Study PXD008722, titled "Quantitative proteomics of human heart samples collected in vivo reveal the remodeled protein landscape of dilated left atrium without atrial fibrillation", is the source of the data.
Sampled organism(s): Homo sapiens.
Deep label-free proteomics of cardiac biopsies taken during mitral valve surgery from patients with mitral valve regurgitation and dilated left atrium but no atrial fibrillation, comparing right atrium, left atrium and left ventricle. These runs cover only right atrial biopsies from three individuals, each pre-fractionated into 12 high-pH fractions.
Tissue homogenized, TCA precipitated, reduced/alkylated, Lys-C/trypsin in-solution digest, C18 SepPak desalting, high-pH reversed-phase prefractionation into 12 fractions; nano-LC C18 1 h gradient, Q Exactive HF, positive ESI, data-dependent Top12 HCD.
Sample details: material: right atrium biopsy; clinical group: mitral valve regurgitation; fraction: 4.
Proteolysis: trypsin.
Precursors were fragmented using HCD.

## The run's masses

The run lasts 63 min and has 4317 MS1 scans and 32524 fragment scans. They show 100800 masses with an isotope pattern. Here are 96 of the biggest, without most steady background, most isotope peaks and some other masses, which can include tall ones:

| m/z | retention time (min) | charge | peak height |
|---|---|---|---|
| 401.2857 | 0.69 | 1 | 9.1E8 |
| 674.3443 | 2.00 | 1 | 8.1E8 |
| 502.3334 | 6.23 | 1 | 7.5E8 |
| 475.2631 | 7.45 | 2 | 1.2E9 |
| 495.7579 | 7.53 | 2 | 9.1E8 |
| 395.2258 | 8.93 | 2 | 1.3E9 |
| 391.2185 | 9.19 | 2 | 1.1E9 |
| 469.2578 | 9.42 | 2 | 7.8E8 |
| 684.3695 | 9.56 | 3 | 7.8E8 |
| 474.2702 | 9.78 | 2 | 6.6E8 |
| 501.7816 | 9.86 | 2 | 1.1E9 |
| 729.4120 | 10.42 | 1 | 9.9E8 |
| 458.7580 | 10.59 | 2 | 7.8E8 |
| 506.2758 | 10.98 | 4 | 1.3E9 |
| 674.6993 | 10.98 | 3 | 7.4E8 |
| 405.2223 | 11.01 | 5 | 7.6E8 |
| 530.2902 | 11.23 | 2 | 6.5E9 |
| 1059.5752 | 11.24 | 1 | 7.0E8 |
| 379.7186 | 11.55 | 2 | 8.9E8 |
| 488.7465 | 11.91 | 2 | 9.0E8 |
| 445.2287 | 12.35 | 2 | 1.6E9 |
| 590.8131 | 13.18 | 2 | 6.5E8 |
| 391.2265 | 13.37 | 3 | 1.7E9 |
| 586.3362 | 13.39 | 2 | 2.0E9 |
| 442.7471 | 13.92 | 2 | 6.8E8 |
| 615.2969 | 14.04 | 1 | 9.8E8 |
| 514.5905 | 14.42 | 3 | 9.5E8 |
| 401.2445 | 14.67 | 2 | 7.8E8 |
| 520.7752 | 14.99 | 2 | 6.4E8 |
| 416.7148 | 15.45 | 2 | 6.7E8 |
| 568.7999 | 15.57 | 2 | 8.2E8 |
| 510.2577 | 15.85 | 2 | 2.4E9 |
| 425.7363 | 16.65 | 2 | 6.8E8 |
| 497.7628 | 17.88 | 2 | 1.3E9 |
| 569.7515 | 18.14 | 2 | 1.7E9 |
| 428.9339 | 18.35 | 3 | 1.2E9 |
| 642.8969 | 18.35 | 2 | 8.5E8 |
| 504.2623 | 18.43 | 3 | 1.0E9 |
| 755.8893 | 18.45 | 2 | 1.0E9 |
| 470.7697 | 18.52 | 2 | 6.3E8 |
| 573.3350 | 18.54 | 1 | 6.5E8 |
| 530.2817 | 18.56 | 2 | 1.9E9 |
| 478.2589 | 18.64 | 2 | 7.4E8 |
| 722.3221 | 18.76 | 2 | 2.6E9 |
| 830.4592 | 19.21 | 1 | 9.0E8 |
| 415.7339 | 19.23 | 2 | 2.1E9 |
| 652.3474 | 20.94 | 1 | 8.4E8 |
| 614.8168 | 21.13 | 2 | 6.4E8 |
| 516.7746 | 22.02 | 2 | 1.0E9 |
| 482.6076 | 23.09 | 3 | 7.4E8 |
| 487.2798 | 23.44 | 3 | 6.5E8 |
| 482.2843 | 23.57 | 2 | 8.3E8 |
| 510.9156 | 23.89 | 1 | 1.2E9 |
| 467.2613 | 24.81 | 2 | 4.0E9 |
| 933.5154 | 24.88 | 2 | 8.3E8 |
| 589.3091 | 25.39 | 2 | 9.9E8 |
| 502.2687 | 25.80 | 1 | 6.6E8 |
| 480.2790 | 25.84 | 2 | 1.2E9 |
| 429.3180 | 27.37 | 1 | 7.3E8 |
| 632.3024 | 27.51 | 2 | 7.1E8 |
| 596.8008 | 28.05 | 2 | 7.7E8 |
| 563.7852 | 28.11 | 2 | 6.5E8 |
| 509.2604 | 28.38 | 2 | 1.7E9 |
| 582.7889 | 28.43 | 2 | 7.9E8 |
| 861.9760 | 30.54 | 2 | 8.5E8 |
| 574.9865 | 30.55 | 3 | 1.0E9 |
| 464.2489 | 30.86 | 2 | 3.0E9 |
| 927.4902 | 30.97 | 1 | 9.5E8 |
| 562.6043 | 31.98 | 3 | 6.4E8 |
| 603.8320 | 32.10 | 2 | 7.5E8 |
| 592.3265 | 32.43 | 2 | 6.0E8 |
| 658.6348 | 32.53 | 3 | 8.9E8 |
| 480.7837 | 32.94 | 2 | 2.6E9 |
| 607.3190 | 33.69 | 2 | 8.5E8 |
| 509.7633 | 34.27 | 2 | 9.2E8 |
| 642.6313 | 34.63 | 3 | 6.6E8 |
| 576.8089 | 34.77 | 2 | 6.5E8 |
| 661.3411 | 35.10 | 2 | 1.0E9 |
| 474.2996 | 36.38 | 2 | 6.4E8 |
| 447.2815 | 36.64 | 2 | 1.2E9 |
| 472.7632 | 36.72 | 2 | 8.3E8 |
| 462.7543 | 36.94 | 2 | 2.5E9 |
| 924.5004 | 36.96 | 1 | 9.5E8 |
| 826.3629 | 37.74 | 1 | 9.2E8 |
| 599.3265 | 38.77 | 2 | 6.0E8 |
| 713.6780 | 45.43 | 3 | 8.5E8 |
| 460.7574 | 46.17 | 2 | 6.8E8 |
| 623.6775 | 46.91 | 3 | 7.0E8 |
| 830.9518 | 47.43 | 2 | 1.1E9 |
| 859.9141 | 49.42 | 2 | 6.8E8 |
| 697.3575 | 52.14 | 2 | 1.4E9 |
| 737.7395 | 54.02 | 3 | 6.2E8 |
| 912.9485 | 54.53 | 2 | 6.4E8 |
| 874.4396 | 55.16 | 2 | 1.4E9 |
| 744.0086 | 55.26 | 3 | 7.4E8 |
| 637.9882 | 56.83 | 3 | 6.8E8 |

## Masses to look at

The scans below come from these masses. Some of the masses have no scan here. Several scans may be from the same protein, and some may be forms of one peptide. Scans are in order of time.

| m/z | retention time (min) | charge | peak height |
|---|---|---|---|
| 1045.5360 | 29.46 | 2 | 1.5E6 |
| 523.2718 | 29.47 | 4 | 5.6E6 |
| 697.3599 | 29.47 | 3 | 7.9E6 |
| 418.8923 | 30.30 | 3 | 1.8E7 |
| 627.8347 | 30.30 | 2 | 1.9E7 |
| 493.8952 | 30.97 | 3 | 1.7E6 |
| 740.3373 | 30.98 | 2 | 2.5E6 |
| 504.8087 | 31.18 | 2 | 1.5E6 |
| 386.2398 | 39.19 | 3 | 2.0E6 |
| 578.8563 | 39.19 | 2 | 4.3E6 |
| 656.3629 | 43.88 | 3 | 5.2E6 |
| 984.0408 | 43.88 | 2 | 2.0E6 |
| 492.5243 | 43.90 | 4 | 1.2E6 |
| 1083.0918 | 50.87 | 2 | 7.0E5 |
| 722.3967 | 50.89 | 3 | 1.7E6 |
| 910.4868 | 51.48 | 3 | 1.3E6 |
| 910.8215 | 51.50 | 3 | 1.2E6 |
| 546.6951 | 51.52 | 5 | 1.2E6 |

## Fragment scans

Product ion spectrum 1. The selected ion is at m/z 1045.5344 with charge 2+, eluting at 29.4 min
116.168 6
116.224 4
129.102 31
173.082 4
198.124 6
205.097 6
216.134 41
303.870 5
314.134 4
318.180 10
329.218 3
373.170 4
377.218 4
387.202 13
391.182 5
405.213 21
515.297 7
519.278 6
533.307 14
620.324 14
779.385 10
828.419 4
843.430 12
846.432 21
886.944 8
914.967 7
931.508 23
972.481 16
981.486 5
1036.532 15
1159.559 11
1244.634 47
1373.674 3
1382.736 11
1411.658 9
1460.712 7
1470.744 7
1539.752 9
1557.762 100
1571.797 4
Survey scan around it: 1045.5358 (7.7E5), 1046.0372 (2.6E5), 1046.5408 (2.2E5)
Annotation:
ion	m/z
y3	391.182
y4	519.278
y5	620.324
y8	931.508
y11	1244.634
y12	1373.674
y13	1460.712
y14	1557.762
y14 2+	779.385
y15 2+	843.430
y16 2+	886.944
b2	205.097
b3	318.180
b4	405.213
b5	533.307
b8	846.432
b11	1159.559
b14	1470.744
b15	1571.797
b17 2+	914.967
b18 2+	972.481
y1-H2O	129.102
y3-H2O	373.170
y14-H2O	1539.752
b4-H2O	387.202
b5-H2O	515.297
b8-H2O	828.419
a4	377.218
precursor-H2O 2+	1036.532
SK-H2O internal	198.124
SK internal	216.134
PSE internal	314.134
LSK internal	329.218
Top candidate: FGLSKPSEPSEPTITKEDK
How sure: confident

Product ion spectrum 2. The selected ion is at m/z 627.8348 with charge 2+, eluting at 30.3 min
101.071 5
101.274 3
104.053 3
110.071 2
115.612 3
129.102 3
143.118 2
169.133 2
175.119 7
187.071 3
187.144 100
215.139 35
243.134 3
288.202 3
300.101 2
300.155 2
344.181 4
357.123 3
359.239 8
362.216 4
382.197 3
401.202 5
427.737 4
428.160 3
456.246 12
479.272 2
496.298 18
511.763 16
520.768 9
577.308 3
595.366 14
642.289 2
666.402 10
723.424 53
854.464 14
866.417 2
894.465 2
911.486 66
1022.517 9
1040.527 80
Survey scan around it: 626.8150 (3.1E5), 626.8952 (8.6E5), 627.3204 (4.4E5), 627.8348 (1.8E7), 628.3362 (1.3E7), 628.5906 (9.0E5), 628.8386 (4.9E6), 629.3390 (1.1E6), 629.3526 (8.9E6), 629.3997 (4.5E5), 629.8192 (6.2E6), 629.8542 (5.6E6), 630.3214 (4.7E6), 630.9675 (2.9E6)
Annotation:
ion	m/z
y1	175.119
y2	288.202
y3	359.239
y4	496.298
y5	595.366
y6	666.402
y7	723.424
y7 2+	362.216
y8	854.464
y8 2+	427.737
y9	911.486
y9 2+	456.246
y10	1040.527
y10 2+	520.768
y11 2+	577.308
b2	215.139
b3	344.181
b4	401.202
y4-NH3	479.272
y9-NH3	894.465
y10-H2O	1022.517
y10-H2O 2+	511.763
b7-H2O	642.289
a2	187.144
EG internal	187.071
LE internal	243.134
LEG internal	300.155
M immonium	104.053
H immonium	110.071
Top candidate: TLEGMGAVHALR
How sure: confident

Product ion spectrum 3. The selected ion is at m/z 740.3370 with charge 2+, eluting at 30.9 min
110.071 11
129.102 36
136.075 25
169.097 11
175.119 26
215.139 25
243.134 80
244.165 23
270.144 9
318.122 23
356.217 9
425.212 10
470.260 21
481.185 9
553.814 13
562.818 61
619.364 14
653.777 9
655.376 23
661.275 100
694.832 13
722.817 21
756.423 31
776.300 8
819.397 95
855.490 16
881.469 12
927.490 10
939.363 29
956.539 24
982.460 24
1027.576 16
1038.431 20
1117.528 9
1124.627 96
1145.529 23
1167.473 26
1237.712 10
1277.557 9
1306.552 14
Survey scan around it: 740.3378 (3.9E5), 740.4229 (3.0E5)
Annotation:
ion	m/z
y1	175.119
y4	661.275
y5	776.300
y6	939.363
y7	1038.431
y8	1167.473
b7	819.397
b8	982.460
b9	1145.529
y2-NH3	318.122
y3-NH3	481.185
y9-NH3	1306.552
y9-NH3 2+	653.777
b4-NH3	425.212
a2	129.102
a9	1117.528
Y immonium	136.075
Top candidate: GVREVYDYYC[Carbamidomethyl]R
How sure: confident

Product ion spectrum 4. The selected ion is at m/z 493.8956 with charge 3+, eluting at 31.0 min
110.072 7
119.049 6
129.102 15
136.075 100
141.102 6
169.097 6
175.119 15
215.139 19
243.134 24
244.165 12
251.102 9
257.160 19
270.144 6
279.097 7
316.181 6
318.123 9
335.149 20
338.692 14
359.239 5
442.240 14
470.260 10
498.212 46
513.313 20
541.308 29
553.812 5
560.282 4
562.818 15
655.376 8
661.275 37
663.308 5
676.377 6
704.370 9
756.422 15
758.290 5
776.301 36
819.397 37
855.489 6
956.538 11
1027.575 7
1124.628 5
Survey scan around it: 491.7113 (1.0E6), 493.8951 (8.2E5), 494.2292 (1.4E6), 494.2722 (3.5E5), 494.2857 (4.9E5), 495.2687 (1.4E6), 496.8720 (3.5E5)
The same neutral mass as scan 3, at another charge and at about the same time. Shared peaks include that scan's b7, y1, y4 and y5.
Annotation:
ion	m/z
y1	175.119
y2	335.149
y3	498.212
y4	661.275
y5	776.301
b4	442.240
b5	541.308
b6	704.370
b7	819.397
y2-NH3	318.123
y5-H2O	758.290
a2	129.102
a5	513.313
a6	676.377
YD-CO internal	251.102
YD internal	279.097
Y immonium	136.075
Top candidate: GVREVYDYYC[Carbamidomethyl]R
How sure: confident

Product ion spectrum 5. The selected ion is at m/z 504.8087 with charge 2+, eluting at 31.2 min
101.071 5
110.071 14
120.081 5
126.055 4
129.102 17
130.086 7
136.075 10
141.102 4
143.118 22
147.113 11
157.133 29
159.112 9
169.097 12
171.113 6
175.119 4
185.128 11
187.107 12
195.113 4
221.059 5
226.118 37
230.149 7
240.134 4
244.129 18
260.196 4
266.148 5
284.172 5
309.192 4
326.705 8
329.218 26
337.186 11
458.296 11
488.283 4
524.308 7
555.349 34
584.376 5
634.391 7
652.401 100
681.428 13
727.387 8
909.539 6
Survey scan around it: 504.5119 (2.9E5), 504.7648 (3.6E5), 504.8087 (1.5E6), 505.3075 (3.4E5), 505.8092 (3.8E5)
Annotation:
ion	m/z
y1	147.113
y2	260.196
y4	458.296
y5	555.349
y6	652.401
y6 2+	326.705
y9	909.539
b2	187.107
b3	244.129
y1-H2O	129.102
y1-NH3	130.086
y6-H2O	634.391
b2-H2O	169.097
b3-H2O	226.118
a2	159.112
GI-CO internal	143.118
GI internal	171.113
PP internal	195.113
Top candidate: VSGIPPPTLK
How sure: confident

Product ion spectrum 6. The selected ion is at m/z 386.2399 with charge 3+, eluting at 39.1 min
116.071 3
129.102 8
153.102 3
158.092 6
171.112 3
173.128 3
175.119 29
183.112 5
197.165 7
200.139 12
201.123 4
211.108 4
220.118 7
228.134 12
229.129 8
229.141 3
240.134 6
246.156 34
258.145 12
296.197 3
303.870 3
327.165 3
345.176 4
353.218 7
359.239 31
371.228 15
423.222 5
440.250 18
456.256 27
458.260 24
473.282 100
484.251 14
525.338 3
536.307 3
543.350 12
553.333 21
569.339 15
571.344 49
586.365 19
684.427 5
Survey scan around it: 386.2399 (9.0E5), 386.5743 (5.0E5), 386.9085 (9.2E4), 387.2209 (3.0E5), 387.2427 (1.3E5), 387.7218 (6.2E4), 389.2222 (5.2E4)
Annotation:
ion	m/z
y1	175.119
y2	246.156
y3	359.239
y4	473.282
y5	586.365
b2	258.145
b3	371.228
b4	458.260
b5	571.344
b6	684.427
y1-NH3	158.092
y2-NH3	229.129
y4-NH3	456.256
y5-NH3	569.339
b2-H2O	240.134
b3-H2O	353.218
b4-H2O	440.250
b5-H2O	553.333
a5	543.350
IS-CO internal	173.128
IS-H2O internal	183.112
LN-CO internal	200.139
IS internal	201.123
LN internal	228.134
Top candidate: KEISILNIAR
How sure: confident

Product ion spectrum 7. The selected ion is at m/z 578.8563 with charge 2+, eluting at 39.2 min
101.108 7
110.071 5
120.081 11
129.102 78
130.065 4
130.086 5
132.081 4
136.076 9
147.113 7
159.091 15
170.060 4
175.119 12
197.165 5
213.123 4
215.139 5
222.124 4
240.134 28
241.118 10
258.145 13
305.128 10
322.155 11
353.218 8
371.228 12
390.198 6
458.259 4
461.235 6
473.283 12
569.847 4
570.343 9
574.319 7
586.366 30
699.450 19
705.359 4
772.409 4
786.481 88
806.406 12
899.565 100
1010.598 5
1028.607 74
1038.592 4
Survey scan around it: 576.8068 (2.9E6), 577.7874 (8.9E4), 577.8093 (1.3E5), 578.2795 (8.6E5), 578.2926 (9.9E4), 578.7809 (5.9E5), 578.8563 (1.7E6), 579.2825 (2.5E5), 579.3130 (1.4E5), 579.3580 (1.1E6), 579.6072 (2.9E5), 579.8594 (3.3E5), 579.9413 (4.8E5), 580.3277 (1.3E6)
The same neutral mass as scan 6, in a different charge state and at about the same time. The peaks in common include scan 6's b2, b3, b4, y1, y4 and y5.
Annotation:
ion	m/z
y1	175.119
y4	473.283
y5	586.366
y6	699.450
y7	786.481
y8	899.565
y9	1028.607
b2	258.145
b3	371.228
b4	458.259
y9-H2O	1010.598
b2-H2O	240.134
b2-NH3	241.118
b3-H2O	353.218
a1	101.108
precursor-H2O 2+	569.847
precursor-NH3 2+	570.343
Top candidate: KEISILNIAR
How sure: confident

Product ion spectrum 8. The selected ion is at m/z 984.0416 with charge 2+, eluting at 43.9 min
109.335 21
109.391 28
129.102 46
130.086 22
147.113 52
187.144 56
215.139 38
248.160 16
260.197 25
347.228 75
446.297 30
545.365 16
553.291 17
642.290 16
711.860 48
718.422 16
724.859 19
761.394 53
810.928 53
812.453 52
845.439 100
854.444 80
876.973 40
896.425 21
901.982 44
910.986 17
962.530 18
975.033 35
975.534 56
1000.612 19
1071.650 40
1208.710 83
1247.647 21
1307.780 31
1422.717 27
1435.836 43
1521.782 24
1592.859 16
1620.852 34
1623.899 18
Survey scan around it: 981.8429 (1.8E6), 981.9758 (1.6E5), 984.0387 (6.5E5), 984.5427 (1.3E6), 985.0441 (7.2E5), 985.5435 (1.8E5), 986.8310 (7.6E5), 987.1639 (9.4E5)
Compared with scan 2, the neutral mass is about 712.41 Da heavier. Shared peaks include that scan's b2. Moved by the same mass: that scan's y2 to 1000.612 (y9 here), y3 to 1071.650 (y10 here), y4 to 1208.710 (y11 here), y5 to 1307.780 (y12 here), y7 to 1435.836 (y14 here).
Annotation:
ion	m/z
y1	147.113
y2	260.197
y3	347.228
y4	446.297
y5	545.365
y9	1000.612
y10	1071.650
y11	1208.710
y12	1307.780
y14	1435.836
y14 2+	718.422
y16	1623.899
y16 2+	812.453
y17 2+	876.973
b2	215.139
b9	896.425
b14	1422.717
b14 2+	711.860
b15	1521.782
b15 2+	761.394
b16	1620.852
b16 2+	810.928
b17 2+	854.444
b18 2+	910.986
y1-H2O	129.102
y1-NH3	130.086
b7-H2O	642.290
b17-H2O 2+	845.439
b18-H2O 2+	901.982
a2	187.144
a16	1592.859
precursor-H2O 2+	975.033
precursor-NH3 2+	975.534
Top candidate: TLEGMGAVHALRGEVVSIK
How sure: confident

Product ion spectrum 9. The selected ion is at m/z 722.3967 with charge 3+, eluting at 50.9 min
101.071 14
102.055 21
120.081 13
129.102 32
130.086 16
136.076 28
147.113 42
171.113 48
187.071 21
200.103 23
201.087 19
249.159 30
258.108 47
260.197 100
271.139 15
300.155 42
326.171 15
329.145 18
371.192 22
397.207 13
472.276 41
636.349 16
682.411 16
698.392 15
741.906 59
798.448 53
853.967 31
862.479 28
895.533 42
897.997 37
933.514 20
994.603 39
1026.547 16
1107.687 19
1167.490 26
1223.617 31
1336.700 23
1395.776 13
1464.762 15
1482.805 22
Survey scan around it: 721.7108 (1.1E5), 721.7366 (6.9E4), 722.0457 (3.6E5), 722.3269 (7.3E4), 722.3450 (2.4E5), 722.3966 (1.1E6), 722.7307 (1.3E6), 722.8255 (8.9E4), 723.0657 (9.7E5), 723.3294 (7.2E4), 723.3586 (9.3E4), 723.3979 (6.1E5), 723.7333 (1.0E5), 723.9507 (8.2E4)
Annotation:
ion	m/z
y1	147.113
y2	260.197
y4	472.276
y6	682.411
y8	895.533
y9	994.603
y10	1107.687
y12	1395.776
y12 2+	698.392
y13	1482.805
y13 2+	741.906
y14 2+	798.448
y15 2+	862.479
y16 2+	897.997
y17 2+	933.514
y19 2+	1026.547
b2	171.113
b3	300.155
b4	371.192
y1-H2O	129.102
y1-NH3	130.086
y15-NH3 2+	853.967
GE internal	187.071
AQ internal	200.103
EA internal	201.087
GEA internal	258.108
AAQ internal	271.139
LPD internal	326.171
GEAA internal	329.145
Q immonium	101.071
E immonium	102.055
Top candidate: LGEAAQLSC[Carbamidomethyl]QIVGRPLPDIK
How sure: confident

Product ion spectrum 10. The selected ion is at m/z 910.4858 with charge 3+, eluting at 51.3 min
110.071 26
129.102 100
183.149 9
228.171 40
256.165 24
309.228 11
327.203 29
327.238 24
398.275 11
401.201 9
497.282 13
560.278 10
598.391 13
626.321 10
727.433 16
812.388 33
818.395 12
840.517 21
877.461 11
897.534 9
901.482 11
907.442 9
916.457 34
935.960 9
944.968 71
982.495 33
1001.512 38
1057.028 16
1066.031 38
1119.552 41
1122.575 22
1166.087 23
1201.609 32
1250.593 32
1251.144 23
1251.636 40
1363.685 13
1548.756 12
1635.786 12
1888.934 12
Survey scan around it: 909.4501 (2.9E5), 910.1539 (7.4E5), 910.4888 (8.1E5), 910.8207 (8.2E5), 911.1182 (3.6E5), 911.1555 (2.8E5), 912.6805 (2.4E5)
Annotation:
ion	m/z
y5	497.282
y6	626.321
y8	812.388
y10	982.495
y11	1119.552
y11 2+	560.278
y12	1250.593
y13	1363.685
y15	1548.756
y16	1635.786
y16 2+	818.395
y18 2+	916.457
y19	1888.934
y19 2+	944.968
y20 2+	1001.512
y21 2+	1066.031
y22 2+	1122.575
y23 2+	1166.087
y24 2+	1201.609
y25 2+	1251.144
b2	228.171
b3	327.238
b4	398.275
b6	598.391
b7	727.433
b8	840.517
b9	897.534
y1-H2O	129.102
y19-H2O 2+	935.960
y21-H2O 2+	1057.028
b3-H2O	309.228
ASIE internal	401.201
H immonium	110.071
y25 2+ 13C	1251.636
Top candidate: VKVASIEIGPVSGQIMHAVGEEGGHVK as its M+1 isotope
How sure: confident

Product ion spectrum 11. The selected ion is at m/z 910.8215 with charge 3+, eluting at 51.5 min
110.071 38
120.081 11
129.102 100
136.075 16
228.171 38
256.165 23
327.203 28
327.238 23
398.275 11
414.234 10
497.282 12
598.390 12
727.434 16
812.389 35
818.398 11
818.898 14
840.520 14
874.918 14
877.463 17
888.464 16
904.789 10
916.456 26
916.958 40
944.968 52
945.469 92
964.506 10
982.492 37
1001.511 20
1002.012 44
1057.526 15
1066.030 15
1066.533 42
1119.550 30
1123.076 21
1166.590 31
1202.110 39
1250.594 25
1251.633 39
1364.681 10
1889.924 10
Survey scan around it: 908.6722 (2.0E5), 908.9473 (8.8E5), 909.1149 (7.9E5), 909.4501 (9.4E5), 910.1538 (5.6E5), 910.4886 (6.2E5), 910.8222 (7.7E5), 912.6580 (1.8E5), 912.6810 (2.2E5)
Annotation:
ion	m/z
y5	497.282
y8	812.389
y10	982.492
y11	1119.550
y12	1250.594
y16 2+	818.398
y18 2+	916.456
y19 2+	944.968
y20 2+	1001.511
y21 2+	1066.030
b2	228.171
b3	327.238
b4	398.275
b6	598.390
b7	727.434
b8	840.520
y1-H2O	129.102
y21-NH3 2+	1057.526
H immonium	110.071
y16 2+ 13C	818.898
y18 2+ 13C	916.958
y19 2+ 13C	945.469
y20 2+ 13C	1002.012
y21 2+ 13C	1066.533
Top candidate: VKVASIEIGPVSGQIMHAVGEEGGHVK as its M+2 isotope
How sure: confident

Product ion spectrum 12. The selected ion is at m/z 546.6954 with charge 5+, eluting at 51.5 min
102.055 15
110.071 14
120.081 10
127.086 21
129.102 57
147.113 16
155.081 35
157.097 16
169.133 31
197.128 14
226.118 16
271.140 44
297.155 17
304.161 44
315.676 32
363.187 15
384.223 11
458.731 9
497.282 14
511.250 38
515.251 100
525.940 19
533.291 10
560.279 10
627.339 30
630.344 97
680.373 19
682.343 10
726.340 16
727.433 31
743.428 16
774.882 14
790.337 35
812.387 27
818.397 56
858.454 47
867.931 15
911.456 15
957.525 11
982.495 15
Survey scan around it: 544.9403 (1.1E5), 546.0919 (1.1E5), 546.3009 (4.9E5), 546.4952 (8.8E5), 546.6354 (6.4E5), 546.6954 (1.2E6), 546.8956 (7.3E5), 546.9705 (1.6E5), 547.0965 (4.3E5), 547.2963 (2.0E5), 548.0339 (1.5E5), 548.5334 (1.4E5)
Annotation:
ion	m/z
y1	147.113
y5	497.282
y8	812.387
y9	911.456
y10	982.495
y11 2+	560.279
y13 2+	682.343
y15 2+	774.882
y16 2+	818.397
y17 2+	867.931
b7	727.433
y1-H2O	129.102
E immonium	102.055
H immonium	110.071
Top candidate: VKVASIEIGPVSGQIMHAVGEEGGHVK as its M+1 isotope
How sure: probable

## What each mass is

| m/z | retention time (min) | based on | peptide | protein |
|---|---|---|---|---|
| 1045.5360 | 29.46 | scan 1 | FGLSKPSEPSEPTITKEDK | TTN |
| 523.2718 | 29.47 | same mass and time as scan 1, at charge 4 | FGLSKPSEPSEPTITKEDK | TTN |
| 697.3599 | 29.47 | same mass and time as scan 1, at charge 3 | FGLSKPSEPSEPTITKEDK | TTN |
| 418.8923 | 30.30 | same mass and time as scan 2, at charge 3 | TLEGMGAVHALR | TTN |
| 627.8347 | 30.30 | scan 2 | TLEGMGAVHALR | TTN |
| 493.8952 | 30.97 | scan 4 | GVREVYDYYC[Carbamidomethyl]R | TTN |
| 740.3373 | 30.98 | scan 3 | GVREVYDYYC[Carbamidomethyl]R | TTN |
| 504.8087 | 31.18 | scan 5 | VSGIPPPTLK | TTN |
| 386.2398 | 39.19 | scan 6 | KEISILNIAR | TTN |
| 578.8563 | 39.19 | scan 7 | KEISILNIAR | TTN |
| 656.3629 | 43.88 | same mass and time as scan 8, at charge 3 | TLEGMGAVHALRGEVVSIK | TTN |
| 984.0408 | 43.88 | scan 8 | TLEGMGAVHALRGEVVSIK | TTN |
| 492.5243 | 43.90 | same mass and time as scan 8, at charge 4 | TLEGMGAVHALRGEVVSIK | TTN |
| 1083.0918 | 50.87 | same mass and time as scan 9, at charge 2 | LGEAAQLSC[Carbamidomethyl]QIVGRPLPDIK | TTN |
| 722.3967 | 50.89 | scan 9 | LGEAAQLSC[Carbamidomethyl]QIVGRPLPDIK | TTN |
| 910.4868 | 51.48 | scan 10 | VKVASIEIGPVSGQIMHAVGEEGGHVK as its M+1 isotope | TTN |
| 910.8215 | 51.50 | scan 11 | VKVASIEIGPVSGQIMHAVGEEGGHVK as its M+2 isotope | TTN |
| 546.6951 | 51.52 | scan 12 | VKVASIEIGPVSGQIMHAVGEEGGHVK as its M+1 isotope | TTN |

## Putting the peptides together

- Scans 1, 2, 3, 4, 5, 6, 7, 8, 9, 10, 11 and 12: 8 peptides of Titin (TTN, Q8WZ42). These scans cover residues 31473-31492, 31957-31975, 32127-32145, 32221-32230, 32487-32513, 32587-32597 and 32745-32754 of its 34350 residues.